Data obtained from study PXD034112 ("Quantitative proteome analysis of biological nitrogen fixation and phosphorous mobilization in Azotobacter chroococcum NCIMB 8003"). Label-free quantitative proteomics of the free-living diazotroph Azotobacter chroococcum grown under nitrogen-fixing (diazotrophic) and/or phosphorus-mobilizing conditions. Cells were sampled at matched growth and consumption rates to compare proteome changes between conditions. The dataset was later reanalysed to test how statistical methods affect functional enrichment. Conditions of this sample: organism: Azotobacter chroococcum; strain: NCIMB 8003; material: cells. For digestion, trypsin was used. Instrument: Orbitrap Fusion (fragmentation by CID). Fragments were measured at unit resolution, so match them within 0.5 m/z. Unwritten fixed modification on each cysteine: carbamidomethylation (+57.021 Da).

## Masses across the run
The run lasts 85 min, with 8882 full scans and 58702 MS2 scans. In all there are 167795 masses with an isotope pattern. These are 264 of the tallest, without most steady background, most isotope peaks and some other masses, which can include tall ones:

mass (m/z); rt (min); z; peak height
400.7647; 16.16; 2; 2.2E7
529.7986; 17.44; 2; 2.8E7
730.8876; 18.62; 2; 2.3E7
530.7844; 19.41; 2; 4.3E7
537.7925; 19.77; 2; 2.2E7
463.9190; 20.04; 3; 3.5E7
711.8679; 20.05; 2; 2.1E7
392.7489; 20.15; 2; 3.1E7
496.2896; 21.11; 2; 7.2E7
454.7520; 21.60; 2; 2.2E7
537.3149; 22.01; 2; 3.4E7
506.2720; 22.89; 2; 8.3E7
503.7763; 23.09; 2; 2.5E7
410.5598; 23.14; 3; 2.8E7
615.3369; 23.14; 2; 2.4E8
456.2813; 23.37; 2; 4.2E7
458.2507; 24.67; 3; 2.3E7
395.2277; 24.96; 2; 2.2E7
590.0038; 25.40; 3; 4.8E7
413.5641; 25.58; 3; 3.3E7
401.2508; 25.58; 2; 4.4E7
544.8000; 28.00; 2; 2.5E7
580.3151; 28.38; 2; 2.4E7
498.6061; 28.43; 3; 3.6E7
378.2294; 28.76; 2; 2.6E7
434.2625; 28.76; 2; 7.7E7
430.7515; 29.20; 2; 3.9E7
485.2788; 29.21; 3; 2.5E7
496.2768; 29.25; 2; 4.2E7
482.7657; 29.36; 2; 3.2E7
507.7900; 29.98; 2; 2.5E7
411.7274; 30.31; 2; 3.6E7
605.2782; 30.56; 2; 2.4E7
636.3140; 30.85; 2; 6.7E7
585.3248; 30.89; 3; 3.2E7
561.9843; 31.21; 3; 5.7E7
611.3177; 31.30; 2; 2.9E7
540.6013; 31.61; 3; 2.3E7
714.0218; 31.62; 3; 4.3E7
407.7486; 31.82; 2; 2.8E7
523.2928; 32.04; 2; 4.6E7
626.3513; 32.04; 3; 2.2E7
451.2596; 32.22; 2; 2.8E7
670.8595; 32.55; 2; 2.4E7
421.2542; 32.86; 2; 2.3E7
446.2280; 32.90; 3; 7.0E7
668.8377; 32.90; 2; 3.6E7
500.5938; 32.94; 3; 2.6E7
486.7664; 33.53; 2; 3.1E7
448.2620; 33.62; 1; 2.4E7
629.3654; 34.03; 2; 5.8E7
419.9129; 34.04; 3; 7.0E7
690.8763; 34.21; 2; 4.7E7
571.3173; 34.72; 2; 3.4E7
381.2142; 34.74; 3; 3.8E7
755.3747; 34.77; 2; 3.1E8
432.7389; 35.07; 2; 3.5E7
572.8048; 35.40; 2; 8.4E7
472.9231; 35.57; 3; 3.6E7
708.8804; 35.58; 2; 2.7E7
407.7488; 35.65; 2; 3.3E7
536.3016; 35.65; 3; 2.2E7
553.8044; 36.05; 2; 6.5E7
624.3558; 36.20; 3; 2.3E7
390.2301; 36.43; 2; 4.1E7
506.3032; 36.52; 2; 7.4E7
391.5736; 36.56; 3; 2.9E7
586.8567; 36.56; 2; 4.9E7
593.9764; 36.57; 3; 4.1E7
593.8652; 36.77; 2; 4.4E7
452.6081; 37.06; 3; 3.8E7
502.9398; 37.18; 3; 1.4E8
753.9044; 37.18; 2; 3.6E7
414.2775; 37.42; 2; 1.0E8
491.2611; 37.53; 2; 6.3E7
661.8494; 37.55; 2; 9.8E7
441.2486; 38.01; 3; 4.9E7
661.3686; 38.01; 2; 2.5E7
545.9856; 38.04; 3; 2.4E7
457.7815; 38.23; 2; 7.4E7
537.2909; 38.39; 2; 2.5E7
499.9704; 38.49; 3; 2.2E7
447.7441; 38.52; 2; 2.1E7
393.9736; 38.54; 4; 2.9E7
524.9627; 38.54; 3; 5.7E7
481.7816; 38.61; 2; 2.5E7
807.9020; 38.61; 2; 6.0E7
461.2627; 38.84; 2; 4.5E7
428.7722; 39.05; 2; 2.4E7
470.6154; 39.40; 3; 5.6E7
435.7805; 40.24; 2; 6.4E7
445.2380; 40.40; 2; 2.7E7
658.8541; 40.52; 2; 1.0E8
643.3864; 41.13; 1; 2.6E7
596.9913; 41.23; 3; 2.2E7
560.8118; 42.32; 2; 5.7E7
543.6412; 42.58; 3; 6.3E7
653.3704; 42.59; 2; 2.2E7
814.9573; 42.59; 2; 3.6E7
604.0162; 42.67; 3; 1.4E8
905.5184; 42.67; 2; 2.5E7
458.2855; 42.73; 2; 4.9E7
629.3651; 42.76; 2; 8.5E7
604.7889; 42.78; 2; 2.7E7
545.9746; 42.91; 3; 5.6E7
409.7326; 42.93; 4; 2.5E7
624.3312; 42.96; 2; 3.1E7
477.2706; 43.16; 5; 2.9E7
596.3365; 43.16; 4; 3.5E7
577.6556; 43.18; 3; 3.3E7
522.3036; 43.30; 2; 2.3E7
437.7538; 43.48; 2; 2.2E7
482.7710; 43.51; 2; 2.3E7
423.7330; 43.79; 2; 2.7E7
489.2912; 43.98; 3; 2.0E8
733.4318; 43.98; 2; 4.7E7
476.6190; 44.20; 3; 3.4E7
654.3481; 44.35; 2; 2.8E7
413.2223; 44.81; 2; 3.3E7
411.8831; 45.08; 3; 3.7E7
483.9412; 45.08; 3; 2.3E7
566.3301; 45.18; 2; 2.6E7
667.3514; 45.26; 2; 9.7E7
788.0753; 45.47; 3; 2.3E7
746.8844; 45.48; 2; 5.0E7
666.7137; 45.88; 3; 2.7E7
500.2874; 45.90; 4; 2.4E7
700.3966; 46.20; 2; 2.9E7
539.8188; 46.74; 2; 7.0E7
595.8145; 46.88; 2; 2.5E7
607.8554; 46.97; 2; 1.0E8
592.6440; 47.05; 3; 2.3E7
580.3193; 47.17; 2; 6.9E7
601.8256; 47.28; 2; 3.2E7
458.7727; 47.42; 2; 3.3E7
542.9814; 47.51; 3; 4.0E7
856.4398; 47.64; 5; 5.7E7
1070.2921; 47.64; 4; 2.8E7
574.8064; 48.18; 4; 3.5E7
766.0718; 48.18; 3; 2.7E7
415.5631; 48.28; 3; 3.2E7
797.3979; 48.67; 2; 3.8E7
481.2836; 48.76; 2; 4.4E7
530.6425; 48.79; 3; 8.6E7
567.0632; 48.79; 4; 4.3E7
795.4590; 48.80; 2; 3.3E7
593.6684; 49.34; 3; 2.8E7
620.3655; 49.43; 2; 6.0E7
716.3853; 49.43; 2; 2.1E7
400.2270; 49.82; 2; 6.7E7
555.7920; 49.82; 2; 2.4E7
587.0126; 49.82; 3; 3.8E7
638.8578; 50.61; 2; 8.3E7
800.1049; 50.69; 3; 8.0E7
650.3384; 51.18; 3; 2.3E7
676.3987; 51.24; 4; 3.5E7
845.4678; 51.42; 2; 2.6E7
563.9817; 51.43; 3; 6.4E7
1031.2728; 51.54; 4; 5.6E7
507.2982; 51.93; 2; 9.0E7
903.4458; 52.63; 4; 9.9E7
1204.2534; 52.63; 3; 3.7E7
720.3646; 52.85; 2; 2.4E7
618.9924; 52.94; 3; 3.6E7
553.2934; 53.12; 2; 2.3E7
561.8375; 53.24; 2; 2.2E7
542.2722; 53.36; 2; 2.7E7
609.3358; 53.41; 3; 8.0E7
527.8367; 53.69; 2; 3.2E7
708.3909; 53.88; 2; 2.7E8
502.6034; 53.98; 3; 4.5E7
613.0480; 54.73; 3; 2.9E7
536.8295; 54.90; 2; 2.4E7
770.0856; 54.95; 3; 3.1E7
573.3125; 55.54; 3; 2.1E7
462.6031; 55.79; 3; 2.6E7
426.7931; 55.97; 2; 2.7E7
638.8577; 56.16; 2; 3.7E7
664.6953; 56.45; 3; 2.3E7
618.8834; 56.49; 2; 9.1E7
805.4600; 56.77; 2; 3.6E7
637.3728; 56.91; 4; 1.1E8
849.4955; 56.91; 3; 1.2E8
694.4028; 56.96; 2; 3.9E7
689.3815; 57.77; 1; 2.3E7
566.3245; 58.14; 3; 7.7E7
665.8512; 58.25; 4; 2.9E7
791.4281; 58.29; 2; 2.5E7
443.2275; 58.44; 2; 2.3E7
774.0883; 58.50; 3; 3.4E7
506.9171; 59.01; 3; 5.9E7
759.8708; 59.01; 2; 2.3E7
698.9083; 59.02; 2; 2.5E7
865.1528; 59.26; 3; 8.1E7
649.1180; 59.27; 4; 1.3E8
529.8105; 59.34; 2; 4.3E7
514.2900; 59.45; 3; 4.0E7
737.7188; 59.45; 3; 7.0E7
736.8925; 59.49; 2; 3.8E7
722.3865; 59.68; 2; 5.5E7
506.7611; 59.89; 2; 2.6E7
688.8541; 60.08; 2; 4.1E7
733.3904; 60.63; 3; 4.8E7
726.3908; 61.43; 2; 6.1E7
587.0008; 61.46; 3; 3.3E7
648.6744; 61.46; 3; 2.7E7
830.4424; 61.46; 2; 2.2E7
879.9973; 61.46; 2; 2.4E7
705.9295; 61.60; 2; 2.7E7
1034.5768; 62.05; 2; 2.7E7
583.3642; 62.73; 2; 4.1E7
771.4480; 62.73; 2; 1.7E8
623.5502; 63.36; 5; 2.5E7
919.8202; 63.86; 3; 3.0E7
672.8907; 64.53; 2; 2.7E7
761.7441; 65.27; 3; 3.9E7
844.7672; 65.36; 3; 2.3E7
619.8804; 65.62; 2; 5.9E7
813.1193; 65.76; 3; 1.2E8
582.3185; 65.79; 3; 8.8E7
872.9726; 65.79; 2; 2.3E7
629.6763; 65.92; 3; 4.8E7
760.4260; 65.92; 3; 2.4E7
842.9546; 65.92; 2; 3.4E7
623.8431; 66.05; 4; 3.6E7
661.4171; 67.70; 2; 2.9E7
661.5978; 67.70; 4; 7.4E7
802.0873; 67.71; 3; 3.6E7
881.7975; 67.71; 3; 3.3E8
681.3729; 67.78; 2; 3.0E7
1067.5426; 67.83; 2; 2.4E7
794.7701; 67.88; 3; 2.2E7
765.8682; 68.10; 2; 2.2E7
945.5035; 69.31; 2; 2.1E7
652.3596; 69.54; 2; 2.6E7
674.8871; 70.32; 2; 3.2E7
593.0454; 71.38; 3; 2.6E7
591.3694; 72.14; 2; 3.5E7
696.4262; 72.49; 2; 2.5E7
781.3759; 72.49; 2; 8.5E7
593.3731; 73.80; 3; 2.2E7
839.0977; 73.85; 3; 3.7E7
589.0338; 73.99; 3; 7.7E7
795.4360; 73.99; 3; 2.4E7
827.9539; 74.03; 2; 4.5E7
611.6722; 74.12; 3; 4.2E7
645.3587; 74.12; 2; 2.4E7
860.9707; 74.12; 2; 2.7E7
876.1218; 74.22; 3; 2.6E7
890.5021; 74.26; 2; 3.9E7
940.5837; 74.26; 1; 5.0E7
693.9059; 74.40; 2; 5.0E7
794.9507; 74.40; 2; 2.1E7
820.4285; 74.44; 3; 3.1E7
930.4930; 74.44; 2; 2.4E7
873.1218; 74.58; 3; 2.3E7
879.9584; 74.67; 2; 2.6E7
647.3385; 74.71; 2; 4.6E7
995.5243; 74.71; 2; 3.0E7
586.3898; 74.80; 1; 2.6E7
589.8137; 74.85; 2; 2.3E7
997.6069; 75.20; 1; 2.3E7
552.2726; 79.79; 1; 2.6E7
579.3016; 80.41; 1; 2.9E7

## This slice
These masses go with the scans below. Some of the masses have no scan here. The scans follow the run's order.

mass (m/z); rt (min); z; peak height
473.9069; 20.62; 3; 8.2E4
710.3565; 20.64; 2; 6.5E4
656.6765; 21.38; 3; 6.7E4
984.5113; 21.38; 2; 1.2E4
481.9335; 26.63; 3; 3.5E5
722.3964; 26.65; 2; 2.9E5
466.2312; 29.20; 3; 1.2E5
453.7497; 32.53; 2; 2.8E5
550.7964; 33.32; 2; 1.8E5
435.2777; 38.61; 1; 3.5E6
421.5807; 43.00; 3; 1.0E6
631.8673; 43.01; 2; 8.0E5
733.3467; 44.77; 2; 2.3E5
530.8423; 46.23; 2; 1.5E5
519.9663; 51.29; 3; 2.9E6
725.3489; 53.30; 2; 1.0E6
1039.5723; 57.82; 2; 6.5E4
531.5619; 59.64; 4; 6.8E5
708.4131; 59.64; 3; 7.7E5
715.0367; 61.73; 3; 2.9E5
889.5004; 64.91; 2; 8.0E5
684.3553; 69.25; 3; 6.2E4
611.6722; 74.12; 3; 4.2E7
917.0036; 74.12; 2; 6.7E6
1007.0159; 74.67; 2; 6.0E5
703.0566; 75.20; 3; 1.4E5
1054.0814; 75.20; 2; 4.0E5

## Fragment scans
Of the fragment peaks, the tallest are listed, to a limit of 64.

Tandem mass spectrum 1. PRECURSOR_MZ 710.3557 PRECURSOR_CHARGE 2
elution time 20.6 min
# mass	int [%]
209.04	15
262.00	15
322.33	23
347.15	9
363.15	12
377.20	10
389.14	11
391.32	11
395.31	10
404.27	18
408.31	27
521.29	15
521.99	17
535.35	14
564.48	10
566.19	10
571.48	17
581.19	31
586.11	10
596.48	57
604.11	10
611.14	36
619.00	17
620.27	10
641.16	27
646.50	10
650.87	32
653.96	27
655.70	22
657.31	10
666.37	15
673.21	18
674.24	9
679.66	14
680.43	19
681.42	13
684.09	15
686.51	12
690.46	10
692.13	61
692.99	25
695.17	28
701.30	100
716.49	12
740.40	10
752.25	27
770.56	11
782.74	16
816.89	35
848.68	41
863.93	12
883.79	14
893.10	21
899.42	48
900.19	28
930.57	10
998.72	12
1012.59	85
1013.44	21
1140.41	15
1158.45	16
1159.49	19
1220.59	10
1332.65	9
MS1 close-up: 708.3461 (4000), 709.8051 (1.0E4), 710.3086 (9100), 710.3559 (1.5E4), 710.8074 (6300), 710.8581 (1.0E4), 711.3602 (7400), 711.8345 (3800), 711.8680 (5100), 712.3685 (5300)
Peak annotations: y2 at 262.00; y5 at 641.16; y6 at 770.56; y7 at 899.42; y8 at 1012.59; y10 at 1220.59; y10^2+ at 611.14; y11^2+ at 646.50; b4 at 408.31; b5 at 521.29; b10 at 1158.45; y3 or b4-NH3 at 391.32; precursor-H2O^2+ at 701.30; y8 isotope at 1013.44
Best match: KAAHIEESYESR
Chance of being right: 99%

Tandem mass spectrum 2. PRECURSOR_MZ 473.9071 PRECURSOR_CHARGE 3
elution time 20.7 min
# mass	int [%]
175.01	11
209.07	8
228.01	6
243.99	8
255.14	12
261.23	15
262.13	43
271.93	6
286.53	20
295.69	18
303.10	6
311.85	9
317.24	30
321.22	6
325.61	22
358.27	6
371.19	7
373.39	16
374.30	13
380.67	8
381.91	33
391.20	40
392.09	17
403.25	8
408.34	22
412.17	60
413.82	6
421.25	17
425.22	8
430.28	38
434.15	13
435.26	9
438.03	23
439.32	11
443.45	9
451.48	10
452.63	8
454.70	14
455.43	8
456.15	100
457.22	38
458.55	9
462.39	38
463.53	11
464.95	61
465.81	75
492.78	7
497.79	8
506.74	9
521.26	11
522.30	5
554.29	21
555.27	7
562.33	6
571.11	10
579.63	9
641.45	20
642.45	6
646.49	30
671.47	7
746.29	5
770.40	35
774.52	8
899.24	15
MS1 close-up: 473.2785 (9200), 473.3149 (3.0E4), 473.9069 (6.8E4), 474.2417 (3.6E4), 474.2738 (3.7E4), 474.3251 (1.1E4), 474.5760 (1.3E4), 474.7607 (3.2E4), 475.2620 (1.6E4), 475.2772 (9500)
The same neutral mass as scan 1, at another charge and at about the same time. Recurring here: that scan's b4, b5, y2, y5, y6 and y11^2+.
Peak annotations: y1 at 175.01; y2 at 262.13; y3 at 391.20; y4 at 554.29; y5 at 641.45; y5^2+ at 321.22; y6 at 770.40; y11^2+ at 646.49; b4 at 408.34; b5 at 521.26; b5^2+ at 261.23; b6^2+ at 325.61; b8^2+ at 434.15; y8-H2O^2+ at 497.79; b5 isotope at 522.30; y4 isotope at 555.27; y5 isotope at 642.45
Best match: KAAHIEESYESR
Chance of being right: 99%

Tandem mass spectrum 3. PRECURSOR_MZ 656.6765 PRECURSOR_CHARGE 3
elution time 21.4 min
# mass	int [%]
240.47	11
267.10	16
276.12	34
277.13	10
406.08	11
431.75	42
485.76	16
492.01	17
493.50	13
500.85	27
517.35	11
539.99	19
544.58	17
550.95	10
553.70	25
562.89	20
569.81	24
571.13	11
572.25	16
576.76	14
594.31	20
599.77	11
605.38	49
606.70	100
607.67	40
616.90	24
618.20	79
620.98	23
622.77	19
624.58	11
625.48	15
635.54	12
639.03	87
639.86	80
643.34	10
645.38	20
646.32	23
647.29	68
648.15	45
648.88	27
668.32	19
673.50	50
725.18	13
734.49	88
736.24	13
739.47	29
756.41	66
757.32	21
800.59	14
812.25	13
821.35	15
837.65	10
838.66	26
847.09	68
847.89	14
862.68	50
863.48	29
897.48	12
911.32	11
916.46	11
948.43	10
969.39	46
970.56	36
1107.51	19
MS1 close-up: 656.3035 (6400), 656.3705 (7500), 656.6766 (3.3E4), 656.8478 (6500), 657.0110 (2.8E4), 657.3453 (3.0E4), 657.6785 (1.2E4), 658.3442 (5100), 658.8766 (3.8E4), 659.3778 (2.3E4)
Peak annotations: y2 at 276.12; y5 at 605.38; y6 at 734.49; y7 at 862.68; y7^2+ at 431.75; y11^2+ at 606.70; b6 at 756.41; b9 at 969.39; b10^2+ at 553.70; b11^2+ at 618.20; b15^2+ at 847.09; b16^2+ at 897.48; b12-H2O^2+ at 673.50; b6 isotope at 757.32; b9 isotope at 970.56
Best match: LQDRQDAAAHKEISETR
Chance of being right: 99%

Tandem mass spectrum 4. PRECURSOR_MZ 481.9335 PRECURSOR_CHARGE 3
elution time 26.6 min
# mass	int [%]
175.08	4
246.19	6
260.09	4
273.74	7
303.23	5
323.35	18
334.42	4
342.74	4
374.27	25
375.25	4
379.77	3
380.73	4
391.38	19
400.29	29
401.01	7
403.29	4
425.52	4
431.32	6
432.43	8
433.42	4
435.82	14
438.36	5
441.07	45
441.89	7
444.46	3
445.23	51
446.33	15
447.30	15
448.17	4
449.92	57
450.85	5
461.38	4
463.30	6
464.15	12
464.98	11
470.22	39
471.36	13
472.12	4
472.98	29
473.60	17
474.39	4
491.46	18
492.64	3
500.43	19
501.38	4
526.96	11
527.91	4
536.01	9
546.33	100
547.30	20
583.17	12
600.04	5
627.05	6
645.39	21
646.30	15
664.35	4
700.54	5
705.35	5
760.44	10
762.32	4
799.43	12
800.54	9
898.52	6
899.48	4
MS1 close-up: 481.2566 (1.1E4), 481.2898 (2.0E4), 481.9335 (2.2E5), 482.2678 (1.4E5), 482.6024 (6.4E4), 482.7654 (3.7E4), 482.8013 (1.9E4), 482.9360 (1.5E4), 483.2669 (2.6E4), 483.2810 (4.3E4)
Peak annotations: y1 at 175.08; y2 at 246.19; y3 at 374.27; y4 at 445.23; y5 at 546.33; y6 at 645.39; y6^2+ at 323.35; y7 at 760.44; y7^2+ at 380.73; y8^2+ at 431.32; b6^2+ at 342.74; b7 at 799.43; b7^2+ at 400.29; b8 at 898.52; b8^2+ at 449.92; b9^2+ at 500.43; b10^2+ at 536.01; b7-H2O^2+ at 391.38; b9-H2O^2+ at 491.46; b10-H2O^2+ at 526.96; y3 isotope at 375.25; y4 isotope at 446.33; y5 isotope at 547.30
Best match: QRIANTDVTAQAR
Chance of being right: 99%

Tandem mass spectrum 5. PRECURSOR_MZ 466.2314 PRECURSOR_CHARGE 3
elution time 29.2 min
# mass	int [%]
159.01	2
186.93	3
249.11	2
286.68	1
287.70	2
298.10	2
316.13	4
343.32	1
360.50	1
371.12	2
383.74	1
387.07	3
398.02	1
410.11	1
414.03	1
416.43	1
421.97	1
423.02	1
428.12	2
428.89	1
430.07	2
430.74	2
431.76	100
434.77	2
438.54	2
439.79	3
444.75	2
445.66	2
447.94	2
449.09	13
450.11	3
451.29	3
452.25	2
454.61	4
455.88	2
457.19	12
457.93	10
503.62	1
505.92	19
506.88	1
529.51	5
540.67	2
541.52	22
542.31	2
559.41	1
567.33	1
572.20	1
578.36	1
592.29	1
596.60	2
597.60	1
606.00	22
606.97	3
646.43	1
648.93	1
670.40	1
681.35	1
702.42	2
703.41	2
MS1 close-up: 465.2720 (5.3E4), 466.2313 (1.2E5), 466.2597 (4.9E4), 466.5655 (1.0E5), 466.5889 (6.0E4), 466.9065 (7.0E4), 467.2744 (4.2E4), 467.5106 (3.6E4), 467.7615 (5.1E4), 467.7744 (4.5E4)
Peak annotations: y8^2+ at 457.19; y9^2+ at 505.92; y10^2+ at 541.52; y11^2+ at 606.00; b2 at 186.93; b3 at 316.13; b4 at 387.07; b9^2+ at 431.76; b3-H2O at 298.10
Best match: DAEAPGHGQYVPR
Chance of being right: 99%

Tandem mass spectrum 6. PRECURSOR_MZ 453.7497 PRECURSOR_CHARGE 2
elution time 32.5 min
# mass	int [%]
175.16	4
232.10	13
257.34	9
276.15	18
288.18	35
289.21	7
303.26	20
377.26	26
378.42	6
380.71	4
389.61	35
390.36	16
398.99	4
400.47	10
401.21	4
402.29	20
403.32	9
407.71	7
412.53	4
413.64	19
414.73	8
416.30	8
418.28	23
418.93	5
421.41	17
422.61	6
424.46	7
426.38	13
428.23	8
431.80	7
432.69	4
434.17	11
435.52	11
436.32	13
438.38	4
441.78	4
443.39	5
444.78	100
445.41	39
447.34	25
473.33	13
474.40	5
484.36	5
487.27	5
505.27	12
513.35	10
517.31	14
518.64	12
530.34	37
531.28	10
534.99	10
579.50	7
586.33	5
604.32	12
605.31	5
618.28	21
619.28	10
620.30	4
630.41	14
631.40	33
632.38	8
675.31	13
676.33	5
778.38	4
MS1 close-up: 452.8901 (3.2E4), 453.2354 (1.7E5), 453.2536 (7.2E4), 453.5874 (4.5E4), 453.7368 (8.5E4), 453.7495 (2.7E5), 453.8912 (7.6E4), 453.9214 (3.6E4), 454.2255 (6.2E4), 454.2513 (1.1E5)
Peak annotations: y1 at 175.16; y2 at 232.10; y3 at 303.26; y4 at 402.29; y5 at 473.33; y6 at 530.34; y7 at 631.40; y8 at 778.38; y8^2+ at 389.61; b3 at 276.15; b4 at 377.26; b5 at 434.17; b6 at 505.27; b7 at 604.32; b8 at 675.31; y6-NH3 at 513.35; b6-H2O at 487.27; b7-H2O at 586.33; b5-H2O or y9-H2O^2+ at 416.30; precursor-H2O^2+ at 444.78; b4 isotope at 378.42; y5 isotope at 474.40; y6 isotope at 531.28; b7 isotope at 605.31; y7 isotope at 632.38; b8 isotope at 676.33
Best match: GAFTGAVAGR
Chance of being right: 99%

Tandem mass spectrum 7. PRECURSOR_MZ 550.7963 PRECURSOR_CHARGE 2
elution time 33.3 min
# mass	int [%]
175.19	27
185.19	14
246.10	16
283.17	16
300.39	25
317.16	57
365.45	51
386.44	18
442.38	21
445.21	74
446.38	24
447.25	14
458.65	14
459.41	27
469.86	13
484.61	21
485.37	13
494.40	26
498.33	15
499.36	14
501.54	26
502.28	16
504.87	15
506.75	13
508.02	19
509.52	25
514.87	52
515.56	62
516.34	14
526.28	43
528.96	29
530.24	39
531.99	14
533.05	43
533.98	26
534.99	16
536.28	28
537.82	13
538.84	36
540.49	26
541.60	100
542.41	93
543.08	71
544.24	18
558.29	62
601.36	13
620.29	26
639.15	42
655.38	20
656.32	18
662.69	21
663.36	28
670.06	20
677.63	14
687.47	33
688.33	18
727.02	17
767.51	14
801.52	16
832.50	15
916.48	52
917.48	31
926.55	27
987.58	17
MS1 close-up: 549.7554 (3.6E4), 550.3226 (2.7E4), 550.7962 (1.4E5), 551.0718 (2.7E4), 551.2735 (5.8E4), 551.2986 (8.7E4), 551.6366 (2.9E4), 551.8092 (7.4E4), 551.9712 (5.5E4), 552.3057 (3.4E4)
Peak annotations: y1 at 175.19; y2 at 246.10; y3 at 317.16; y4 at 445.21; y5 at 558.29; y6 at 687.47; y7 at 801.52; y8 at 916.48; y9 at 987.58; y9^2+ at 494.40; b2 at 185.19; b5 at 543.08; b9 at 926.55; precursor-H2O^2+ at 541.60; y4 isotope at 446.38; b5 isotope at 544.24; y6 isotope at 688.33; y8 isotope at 917.48
Best match: LADNELQAAR
Chance of being right: 99%

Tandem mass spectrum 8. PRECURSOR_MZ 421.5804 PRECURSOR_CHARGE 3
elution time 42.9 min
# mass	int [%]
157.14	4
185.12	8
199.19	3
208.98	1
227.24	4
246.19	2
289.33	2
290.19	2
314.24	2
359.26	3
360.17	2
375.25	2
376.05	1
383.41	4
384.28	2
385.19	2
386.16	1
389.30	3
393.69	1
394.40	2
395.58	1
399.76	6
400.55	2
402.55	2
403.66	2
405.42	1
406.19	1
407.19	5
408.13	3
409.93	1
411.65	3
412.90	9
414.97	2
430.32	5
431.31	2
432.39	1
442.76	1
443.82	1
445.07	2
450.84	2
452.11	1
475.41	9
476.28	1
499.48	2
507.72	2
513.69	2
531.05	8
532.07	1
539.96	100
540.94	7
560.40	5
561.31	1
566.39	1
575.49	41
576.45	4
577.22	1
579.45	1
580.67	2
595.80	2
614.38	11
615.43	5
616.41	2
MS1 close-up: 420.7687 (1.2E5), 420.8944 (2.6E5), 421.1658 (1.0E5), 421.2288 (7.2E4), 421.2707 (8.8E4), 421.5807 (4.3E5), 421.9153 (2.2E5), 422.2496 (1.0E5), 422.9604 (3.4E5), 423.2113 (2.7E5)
Peak annotations: y6^2+ at 383.41; y8^2+ at 475.41; y9^2+ at 539.96; y10^2+ at 575.49; b2 at 185.12; b3 at 314.24; a2 at 157.14
Best match: LAEIAGEYLRK
Chance of being right: 95%

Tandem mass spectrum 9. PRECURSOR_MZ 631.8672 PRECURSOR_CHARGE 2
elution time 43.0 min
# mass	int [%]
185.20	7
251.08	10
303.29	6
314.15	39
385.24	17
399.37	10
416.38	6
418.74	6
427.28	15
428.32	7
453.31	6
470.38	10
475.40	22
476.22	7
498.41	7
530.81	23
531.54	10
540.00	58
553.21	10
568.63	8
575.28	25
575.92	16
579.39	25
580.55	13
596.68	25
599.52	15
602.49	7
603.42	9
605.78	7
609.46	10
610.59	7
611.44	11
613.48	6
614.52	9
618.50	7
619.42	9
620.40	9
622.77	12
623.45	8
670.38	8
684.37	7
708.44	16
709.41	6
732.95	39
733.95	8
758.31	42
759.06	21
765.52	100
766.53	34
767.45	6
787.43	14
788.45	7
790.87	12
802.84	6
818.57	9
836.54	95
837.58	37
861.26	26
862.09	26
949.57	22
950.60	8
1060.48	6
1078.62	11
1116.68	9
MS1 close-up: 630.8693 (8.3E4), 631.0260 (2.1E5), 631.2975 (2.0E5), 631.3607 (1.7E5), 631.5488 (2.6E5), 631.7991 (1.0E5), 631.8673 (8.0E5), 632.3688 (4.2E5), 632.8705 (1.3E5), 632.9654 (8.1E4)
Same neutral mass as scan 8, in a different charge state and at about the same time. Shared peaks include that scan's b2, b3, y8^2+, y9^2+ and y10^2+.
Peak annotations: y2 at 303.29; y3 at 416.38; y4 at 579.39; y5 at 708.44; y6 at 765.52; y7 at 836.54; y7^2+ at 418.74; y8 at 949.57; y8^2+ at 475.40; y9 at 1078.62; y9^2+ at 540.00; y10^2+ at 575.28; b2 at 185.20; b3 at 314.15; b4 at 427.28; b5 at 498.41; b7 at 684.37; b10 at 1116.68; a4 or y3-NH3 at 399.37; precursor-H2O^2+ at 622.77; y5 isotope at 709.41; y6 isotope at 766.53; y7 isotope at 837.58; y8 isotope at 950.60
Best match: LAEIAGEYLRK
Chance of being right: 95%

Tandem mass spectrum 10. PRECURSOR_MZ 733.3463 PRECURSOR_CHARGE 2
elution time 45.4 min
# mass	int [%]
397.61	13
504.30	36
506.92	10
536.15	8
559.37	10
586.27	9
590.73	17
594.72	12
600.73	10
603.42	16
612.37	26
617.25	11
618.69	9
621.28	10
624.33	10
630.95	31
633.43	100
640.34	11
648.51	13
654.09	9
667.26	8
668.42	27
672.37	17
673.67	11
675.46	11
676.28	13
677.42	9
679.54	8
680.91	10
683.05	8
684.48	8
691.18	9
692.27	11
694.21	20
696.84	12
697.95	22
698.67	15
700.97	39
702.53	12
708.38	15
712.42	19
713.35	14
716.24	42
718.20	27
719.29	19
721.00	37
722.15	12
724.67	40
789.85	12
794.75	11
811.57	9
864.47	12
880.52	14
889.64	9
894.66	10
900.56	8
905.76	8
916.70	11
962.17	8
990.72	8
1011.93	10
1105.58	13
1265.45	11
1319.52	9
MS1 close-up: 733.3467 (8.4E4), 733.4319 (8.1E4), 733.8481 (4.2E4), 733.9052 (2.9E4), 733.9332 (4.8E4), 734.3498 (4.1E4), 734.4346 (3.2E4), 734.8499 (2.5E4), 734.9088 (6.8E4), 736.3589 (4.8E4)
Peak annotations: y4 at 504.30; y5 at 633.43; y8 at 990.72; y9 at 1105.58; y10 at 1265.45; y11^2+ at 683.05; y6-H2O at 712.42; precursor-H2O^2+ at 724.67
Best match: TVCDM(ox)LPETVER
Chance of being right: 98%

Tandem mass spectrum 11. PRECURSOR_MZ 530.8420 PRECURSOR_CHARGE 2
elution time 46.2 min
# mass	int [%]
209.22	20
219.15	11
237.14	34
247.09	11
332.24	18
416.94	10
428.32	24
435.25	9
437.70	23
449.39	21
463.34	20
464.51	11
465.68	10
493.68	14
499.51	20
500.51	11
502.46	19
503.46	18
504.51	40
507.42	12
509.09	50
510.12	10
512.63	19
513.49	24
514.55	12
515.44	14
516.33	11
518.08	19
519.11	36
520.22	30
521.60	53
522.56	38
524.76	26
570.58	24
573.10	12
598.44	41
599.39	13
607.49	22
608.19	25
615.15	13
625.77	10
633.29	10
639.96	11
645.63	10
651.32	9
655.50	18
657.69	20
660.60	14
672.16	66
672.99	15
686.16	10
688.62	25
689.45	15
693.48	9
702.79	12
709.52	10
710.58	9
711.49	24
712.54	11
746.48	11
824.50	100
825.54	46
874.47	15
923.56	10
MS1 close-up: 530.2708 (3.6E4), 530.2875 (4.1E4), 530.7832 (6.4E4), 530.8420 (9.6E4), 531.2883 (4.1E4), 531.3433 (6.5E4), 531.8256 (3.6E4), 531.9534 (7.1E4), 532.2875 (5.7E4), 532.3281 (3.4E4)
Peak annotations: y5 at 598.44; y6 at 711.49; y7 at 824.50; y8 at 923.56; b2 at 237.14; b4 at 463.34; b2-H2O at 219.15; b3-H2O at 332.24; b6-H2O at 655.50; a2 at 209.22; precursor-H2O^2+ at 521.60; y5 isotope at 599.39; y6 isotope at 712.54; y7 isotope at 825.54
Best match: HVLLPLVNR
Chance of being right: 99%

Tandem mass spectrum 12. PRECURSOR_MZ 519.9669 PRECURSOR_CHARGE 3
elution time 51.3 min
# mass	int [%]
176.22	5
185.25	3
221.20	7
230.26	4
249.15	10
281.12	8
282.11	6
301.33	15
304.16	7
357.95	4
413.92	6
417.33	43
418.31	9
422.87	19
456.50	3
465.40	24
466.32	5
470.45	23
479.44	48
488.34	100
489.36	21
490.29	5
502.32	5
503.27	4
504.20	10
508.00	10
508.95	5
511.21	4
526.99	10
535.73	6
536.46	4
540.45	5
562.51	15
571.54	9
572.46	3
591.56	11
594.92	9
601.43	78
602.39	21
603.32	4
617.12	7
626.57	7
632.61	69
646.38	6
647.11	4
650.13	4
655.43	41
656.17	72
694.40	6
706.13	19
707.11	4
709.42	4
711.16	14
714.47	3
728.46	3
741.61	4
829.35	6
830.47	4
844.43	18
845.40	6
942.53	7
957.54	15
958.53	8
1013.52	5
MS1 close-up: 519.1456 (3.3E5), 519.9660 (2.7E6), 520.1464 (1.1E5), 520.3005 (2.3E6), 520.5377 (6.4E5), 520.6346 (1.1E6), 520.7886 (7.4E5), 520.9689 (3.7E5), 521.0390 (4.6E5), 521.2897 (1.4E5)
Peak annotations: y2 at 304.16; y3 at 417.33; y4 at 488.34; y5 at 601.43; y5^2+ at 301.33; y6 at 714.47; y11^2+ at 591.56; y12^2+ at 655.43; y13^2+ at 706.13; b2 at 249.15; b8 at 844.43; b8^2+ at 422.87; b9 at 957.54; b9^2+ at 479.44; b11^2+ at 571.54; b10-H2O^2+ at 526.99; b11-H2O^2+ at 562.51; a2 at 221.20; y3 isotope at 418.31; y4 isotope at 489.36; y5 isotope at 602.39; b8 isotope at 845.40; b9 isotope at 958.53
Best match: FTKPPTGDILAIER
Chance of being right: 99%

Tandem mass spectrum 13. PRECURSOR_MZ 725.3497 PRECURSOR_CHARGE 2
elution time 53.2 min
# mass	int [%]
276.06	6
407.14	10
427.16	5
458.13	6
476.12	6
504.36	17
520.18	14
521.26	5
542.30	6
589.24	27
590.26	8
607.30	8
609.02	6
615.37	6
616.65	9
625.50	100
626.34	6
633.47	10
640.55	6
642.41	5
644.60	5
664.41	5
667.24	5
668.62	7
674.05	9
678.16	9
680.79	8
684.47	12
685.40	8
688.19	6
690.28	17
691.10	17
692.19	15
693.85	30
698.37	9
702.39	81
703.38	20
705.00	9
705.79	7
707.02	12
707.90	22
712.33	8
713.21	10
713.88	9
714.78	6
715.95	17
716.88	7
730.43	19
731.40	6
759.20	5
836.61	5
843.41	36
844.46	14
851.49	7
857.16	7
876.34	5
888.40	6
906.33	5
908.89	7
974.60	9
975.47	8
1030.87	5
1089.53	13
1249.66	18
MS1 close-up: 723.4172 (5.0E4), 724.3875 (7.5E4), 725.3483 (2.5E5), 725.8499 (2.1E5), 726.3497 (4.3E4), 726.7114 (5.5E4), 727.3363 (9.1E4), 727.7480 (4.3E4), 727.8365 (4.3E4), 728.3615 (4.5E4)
Against scan 10, this peptide measures about 15.99 Da lighter. The peaks in common include that scan's y4 and y5. Shifted by that mass: that scan's y8 to 974.60, y9 to 1089.53, y10 to 1249.66.
Peak annotations: y4 at 504.36; y5 at 633.47; y6 at 730.43; y7 at 843.41; y8 at 974.60; y9 at 1089.53; y10 at 1249.66; y10^2+ at 625.50; b4 at 476.12; b5 at 607.30; y5-H2O at 615.37; y6-H2O at 712.33; b4-H2O at 458.13; b5-H2O at 589.24; b6-H2O at 702.39; b5-H2O isotope at 590.26; b6-H2O isotope at 703.38; y6 isotope at 731.40; y7 isotope at 844.46
Best match: TVCDMLPETVER
Chance of being right: 99%

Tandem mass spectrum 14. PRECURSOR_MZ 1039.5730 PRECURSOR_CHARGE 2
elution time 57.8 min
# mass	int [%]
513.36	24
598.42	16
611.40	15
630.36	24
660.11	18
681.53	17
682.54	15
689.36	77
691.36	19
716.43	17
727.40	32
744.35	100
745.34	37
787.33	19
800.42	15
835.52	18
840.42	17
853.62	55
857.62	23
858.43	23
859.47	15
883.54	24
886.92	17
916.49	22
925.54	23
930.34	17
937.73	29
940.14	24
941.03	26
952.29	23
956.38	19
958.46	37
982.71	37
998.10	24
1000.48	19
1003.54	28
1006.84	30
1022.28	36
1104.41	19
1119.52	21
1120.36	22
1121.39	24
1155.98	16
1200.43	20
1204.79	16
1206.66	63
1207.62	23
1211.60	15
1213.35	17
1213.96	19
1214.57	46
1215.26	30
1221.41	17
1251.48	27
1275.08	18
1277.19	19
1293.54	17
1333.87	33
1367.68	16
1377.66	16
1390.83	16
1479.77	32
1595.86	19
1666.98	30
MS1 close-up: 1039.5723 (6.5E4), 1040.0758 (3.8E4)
Peak annotations: y6 at 630.36; y7 at 744.35; y8 at 857.62; y10 at 1119.52; y11 at 1206.66; y14 at 1479.77; y19^2+ at 982.71; b6 at 598.42; b8 at 800.42; b10 at 958.46; b13 at 1333.87; y7-NH3 at 727.40; y8-NH3 at 840.42; y7 isotope at 745.34; y11 isotope at 1207.62
Best match: LAQVSVTTASYVINGQAAQR with an M+1 precursor
Chance of being right: 90%

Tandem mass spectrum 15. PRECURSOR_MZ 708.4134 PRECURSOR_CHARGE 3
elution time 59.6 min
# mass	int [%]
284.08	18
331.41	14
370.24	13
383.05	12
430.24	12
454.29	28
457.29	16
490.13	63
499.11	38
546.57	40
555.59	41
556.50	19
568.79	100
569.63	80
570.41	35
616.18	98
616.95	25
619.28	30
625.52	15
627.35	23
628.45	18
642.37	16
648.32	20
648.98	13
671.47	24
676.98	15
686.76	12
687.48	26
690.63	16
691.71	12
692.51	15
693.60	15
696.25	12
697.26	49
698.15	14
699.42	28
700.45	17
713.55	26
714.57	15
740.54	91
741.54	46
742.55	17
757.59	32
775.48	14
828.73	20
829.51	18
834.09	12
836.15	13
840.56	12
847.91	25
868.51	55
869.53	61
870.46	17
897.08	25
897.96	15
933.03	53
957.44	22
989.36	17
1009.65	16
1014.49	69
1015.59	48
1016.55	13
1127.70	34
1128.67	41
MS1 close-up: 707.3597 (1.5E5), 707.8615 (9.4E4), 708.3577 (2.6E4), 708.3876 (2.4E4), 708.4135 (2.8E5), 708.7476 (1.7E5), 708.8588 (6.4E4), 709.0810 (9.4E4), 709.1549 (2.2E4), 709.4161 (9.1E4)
Peak annotations: y3 at 331.41; y4 at 430.24; y6 at 713.55; y8 at 957.44; y9 at 1014.49; y10 at 1127.70; y12^2+ at 692.51; y15^2+ at 834.09; b3 at 370.24; b4 at 457.29; b6 at 627.35; b7 at 740.54; b8 at 868.51; b9^2+ at 499.11; b10^2+ at 555.59; b12^2+ at 648.32; b15^2+ at 847.91; b16^2+ at 897.08; b18^2+ at 989.36; b10-H2O^2+ at 546.57; y6 isotope at 714.57; b7 isotope at 741.54; y9 isotope at 1015.59
Best match: NRVSLGLKQLGEDPWVAIK
Chance of being right: 99%

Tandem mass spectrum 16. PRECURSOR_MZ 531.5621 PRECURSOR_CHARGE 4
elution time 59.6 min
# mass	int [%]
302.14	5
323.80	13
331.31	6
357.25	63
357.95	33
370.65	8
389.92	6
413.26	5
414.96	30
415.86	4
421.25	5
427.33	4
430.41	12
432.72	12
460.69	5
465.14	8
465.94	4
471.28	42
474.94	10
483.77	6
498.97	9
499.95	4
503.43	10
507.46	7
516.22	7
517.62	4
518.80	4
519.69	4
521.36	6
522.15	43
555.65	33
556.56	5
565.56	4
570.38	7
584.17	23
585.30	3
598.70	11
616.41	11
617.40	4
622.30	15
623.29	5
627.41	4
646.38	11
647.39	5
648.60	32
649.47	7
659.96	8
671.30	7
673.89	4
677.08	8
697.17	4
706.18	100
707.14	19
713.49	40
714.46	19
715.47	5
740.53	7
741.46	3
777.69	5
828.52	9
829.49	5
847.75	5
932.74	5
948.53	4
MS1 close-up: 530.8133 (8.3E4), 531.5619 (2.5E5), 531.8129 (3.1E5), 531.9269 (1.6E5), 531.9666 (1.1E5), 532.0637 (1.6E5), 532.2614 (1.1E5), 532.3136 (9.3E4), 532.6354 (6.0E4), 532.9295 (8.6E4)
Same neutral mass as scan 15, at another charge and at about the same time. Recurring here: scan 15's b6, b7, b10^2+, b12^2+, y3, y4 and y6.
Peak annotations: y3 at 331.31; y4 at 430.41; y5 at 616.41; y6 at 713.49; y6^2+ at 357.25; y7 at 828.52; y7^2+ at 414.96; b5 at 570.38; b6 at 627.41; b7 at 740.53; b10^2+ at 555.65; b11^2+ at 584.17; b12^2+ at 648.60; b12^3+ at 432.72; b13^2+ at 706.18; b13^3+ at 471.28; b14^3+ at 503.43; b16^3+ at 598.70; b17^2+ at 932.74; b17^3+ at 622.30; b10^3+ or b7^2+ at 370.65; b9^2+ or y9-H2O^2+ at 498.97; y5 isotope at 617.40; y6 isotope at 714.46; b7 isotope at 741.46; y7 isotope at 829.49
Best match: NRVSLGLKQLGEDPWVAIK
Chance of being right: 99%

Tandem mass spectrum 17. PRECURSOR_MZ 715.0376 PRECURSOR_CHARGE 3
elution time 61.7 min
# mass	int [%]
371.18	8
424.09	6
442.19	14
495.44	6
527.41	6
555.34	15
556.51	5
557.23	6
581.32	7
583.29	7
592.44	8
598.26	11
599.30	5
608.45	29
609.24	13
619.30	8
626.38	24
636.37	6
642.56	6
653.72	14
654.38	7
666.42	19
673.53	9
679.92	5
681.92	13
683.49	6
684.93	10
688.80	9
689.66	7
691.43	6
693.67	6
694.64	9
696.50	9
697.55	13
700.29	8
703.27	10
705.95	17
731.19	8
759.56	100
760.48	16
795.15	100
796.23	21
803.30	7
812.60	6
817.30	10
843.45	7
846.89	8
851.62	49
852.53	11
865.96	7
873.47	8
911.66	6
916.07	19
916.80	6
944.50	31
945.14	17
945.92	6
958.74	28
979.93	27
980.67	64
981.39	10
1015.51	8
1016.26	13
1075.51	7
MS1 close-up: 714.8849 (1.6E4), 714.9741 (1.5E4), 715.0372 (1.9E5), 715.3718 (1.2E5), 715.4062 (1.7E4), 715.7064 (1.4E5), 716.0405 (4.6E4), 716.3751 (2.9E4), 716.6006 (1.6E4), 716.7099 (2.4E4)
Peak annotations: y5 at 619.30; y12^2+ at 666.42; y14^2+ at 759.56; y15^2+ at 795.15; y16^2+ at 851.62; y17^2+ at 916.07; y18^2+ at 944.50; y19^2+ at 979.93; y20^2+ at 1015.51; b5 at 442.19; b6 at 555.34; b7 at 626.38; b8 at 683.49; b9 at 812.60; b10 at 911.66; b6 isotope at 556.51
Best match: LAAGELAGEVQDDALATYAHK
Chance of being right: 99%

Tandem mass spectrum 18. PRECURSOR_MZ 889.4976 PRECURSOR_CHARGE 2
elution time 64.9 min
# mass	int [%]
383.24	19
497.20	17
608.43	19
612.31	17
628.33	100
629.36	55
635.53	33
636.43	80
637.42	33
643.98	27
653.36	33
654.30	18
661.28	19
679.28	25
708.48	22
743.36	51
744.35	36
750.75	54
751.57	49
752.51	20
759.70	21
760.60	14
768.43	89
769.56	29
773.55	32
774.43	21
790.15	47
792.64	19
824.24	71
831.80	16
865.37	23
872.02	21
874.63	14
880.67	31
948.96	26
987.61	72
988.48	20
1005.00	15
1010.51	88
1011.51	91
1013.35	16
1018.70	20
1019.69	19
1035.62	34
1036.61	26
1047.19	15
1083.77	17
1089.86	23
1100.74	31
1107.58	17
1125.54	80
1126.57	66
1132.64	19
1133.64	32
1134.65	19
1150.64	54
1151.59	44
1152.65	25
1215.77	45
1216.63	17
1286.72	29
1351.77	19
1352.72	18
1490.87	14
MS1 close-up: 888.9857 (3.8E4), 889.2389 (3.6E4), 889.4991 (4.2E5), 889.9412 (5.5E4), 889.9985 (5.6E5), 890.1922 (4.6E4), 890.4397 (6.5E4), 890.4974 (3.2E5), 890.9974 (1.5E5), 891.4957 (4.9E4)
Peak annotations: y6 at 628.33; y7 at 743.36; y10 at 1010.51; y11 at 1125.54; y13 at 1351.77; b6 at 653.36; b7 at 768.43; b8 at 865.37; b10 at 1035.62; b11 at 1150.64; y11-H2O at 1107.58; b6-NH3 at 636.43; b11-H2O at 1132.64; b11-NH3 at 1133.64; precursor-H2O^2+ at 880.67; y6 isotope at 629.36; b6-NH3 isotope at 637.42; b6 isotope at 654.30; b7 isotope at 769.56; b10 isotope at 1036.61; y11 isotope at 1126.57; b11-NH3 isotope at 1134.65; b11 isotope at 1151.59; y13 isotope at 1352.72
Best match: QKAVLIDPAVDPAQAEL
Chance of being right: 99%

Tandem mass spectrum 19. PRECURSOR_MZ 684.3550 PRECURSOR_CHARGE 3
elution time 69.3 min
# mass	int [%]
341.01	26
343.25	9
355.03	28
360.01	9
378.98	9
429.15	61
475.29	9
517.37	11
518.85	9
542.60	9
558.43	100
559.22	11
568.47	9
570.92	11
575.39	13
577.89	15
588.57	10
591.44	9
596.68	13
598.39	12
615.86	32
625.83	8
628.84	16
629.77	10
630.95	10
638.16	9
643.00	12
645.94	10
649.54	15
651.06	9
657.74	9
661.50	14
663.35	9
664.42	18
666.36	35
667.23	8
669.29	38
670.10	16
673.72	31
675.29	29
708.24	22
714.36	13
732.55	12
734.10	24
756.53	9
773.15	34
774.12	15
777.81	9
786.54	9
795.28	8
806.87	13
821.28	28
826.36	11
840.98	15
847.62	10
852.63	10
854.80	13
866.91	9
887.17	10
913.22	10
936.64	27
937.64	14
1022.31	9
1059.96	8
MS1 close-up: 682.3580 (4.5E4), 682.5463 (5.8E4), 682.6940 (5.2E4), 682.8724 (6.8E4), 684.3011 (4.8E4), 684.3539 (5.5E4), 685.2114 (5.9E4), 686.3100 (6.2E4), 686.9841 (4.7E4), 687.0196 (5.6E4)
Peak annotations: y3 at 343.25; y7 at 756.53; y10^2+ at 558.43; y11^2+ at 615.86; y14^2+ at 786.54; b6 at 708.24; b7 at 821.28; b9^2+ at 517.37; b15^2+ at 854.80
Best match: HGWVVEIDPFDPQSTPVK
Chance of being right: 45%

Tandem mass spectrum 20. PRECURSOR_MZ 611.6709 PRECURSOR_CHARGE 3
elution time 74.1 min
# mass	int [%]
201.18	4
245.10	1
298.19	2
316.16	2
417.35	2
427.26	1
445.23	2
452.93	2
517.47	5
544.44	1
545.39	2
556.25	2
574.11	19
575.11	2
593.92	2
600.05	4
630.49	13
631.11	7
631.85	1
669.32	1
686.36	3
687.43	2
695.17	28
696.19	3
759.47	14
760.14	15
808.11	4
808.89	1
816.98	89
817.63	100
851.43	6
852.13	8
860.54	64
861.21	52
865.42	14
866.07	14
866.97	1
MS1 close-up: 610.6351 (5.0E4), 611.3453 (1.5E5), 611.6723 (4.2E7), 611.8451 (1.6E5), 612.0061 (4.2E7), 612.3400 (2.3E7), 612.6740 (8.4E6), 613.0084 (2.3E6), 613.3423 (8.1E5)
Peak annotations: y9^2+ at 517.47; y11^2+ at 630.49; y12^2+ at 695.17; y13^2+ at 759.47; y14^2+ at 816.98; y15^2+ at 860.54; b2 at 201.18; b4 at 445.23; y14-H2O^2+ at 808.11; y15-H2O^2+ at 851.43
Best match: LSDEELIEAFAALQKR
Chance of being right: 99%

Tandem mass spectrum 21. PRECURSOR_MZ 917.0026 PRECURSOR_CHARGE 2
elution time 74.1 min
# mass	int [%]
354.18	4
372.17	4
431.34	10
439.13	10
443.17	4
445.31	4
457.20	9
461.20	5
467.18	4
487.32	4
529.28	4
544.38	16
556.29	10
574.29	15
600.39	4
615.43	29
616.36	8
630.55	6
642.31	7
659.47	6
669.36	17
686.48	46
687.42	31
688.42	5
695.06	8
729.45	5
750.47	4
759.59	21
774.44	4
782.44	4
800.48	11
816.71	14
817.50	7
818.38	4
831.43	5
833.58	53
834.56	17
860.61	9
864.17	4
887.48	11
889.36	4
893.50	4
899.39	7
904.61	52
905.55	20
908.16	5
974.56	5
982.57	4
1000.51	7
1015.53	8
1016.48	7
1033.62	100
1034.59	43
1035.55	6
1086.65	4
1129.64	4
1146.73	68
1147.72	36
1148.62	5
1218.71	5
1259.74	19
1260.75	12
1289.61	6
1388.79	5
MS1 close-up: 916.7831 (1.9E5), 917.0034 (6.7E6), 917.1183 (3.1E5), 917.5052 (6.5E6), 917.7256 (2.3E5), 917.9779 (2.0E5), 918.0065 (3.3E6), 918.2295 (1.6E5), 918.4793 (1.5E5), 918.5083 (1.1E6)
The same neutral mass as scan 20, at another charge and at about the same time. The peaks in common include scan 20's b4, y11^2+, y12^2+, y13^2+ and y15^2+.
Peak annotations: y3 at 431.34; y4 at 544.38; y5 at 615.43; y6 at 686.48; y7 at 833.58; y8 at 904.61; y9 at 1033.62; y10 at 1146.73; y11 at 1259.74; y11^2+ at 630.55; y12 at 1388.79; y12^2+ at 695.06; y13^2+ at 759.59; y15^2+ at 860.61; b4 at 445.31; b5 at 574.29; b7 at 800.48; b9 at 1000.51; b11 at 1218.71; b12 at 1289.61; b5-H2O at 556.29; b6-H2O at 669.36; b7-H2O at 782.44; b9-H2O at 982.57; a6 at 659.47; precursor-H2O^2+ at 908.16; y5 isotope at 616.36; y7 isotope at 834.56; y8 isotope at 905.55; y9 isotope at 1034.59; y10 isotope at 1147.72; y11 isotope at 1260.75
Best match: LSDEELIEAFAALQKR
Chance of being right: 99%

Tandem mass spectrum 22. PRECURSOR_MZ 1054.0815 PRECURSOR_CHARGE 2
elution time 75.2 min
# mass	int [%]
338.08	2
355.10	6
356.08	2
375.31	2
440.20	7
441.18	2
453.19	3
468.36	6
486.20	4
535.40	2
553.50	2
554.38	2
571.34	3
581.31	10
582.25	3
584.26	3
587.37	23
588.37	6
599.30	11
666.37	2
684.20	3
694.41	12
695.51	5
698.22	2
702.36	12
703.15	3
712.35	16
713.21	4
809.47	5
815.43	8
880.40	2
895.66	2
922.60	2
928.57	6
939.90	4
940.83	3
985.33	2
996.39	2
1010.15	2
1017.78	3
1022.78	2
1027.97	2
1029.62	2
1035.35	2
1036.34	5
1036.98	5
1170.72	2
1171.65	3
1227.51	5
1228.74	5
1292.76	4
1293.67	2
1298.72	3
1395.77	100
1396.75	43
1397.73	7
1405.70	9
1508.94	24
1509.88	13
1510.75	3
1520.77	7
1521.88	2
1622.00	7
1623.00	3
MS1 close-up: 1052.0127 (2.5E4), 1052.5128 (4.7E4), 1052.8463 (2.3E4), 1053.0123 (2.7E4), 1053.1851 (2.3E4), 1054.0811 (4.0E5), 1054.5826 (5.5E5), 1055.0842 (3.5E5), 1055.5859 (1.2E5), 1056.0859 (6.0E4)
Peak annotations: y3 at 375.31; y5 at 587.37; y6 at 702.36; y7 at 815.43; y8 at 928.57; y10 at 1170.72; y12 at 1298.72; y13 at 1395.77; y14 at 1508.94; y15 at 1622.00; b4 at 486.20; b5 at 599.30; b6 at 712.35; b7 at 809.47; b12 at 1292.76; b13 at 1405.70; b14 at 1520.77; b3-H2O at 355.10; b4-H2O at 468.36; b5-H2O at 581.31; b6-H2O at 694.41; a5 at 571.34; y5 isotope at 588.37; b6 isotope at 713.21; b12 isotope at 1293.67; y13 isotope at 1396.75; y14 isotope at 1509.88; b14 isotope at 1521.88; y15 isotope at 1623.00
Best match: EQDIILPAGLEILDPDSIR
Chance of being right: 99%

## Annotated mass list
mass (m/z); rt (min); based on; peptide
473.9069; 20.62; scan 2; KAAHIEESYESR
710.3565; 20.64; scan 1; KAAHIEESYESR
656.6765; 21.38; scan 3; LQDRQDAAAHKEISETR
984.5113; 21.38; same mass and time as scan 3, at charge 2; LQDRQDAAAHKEISETR
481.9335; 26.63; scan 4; QRIANTDVTAQAR
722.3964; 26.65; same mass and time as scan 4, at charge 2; QRIANTDVTAQAR
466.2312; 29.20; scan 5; DAEAPGHGQYVPR
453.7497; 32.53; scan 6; GAFTGAVAGR
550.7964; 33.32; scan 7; LADNELQAAR
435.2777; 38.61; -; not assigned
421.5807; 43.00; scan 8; LAEIAGEYLRK
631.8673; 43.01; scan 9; LAEIAGEYLRK
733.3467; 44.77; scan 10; TVCDM(ox)LPETVER
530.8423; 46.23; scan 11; HVLLPLVNR
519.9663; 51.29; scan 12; FTKPPTGDILAIER
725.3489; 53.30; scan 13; TVCDMLPETVER
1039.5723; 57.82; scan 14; LAQVSVTTASYVINGQAAQR with an M+1 precursor
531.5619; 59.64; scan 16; NRVSLGLKQLGEDPWVAIK
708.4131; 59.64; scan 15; NRVSLGLKQLGEDPWVAIK
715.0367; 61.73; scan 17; LAAGELAGEVQDDALATYAHK
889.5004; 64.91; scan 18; QKAVLIDPAVDPAQAEL
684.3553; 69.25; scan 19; HGWVVEIDPFDPQSTPVK (only a guess)
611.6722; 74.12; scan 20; LSDEELIEAFAALQKR
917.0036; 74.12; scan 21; LSDEELIEAFAALQKR
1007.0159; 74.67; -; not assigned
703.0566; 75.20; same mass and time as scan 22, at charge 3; EQDIILPAGLEILDPDSIR
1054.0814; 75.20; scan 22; EQDIILPAGLEILDPDSIR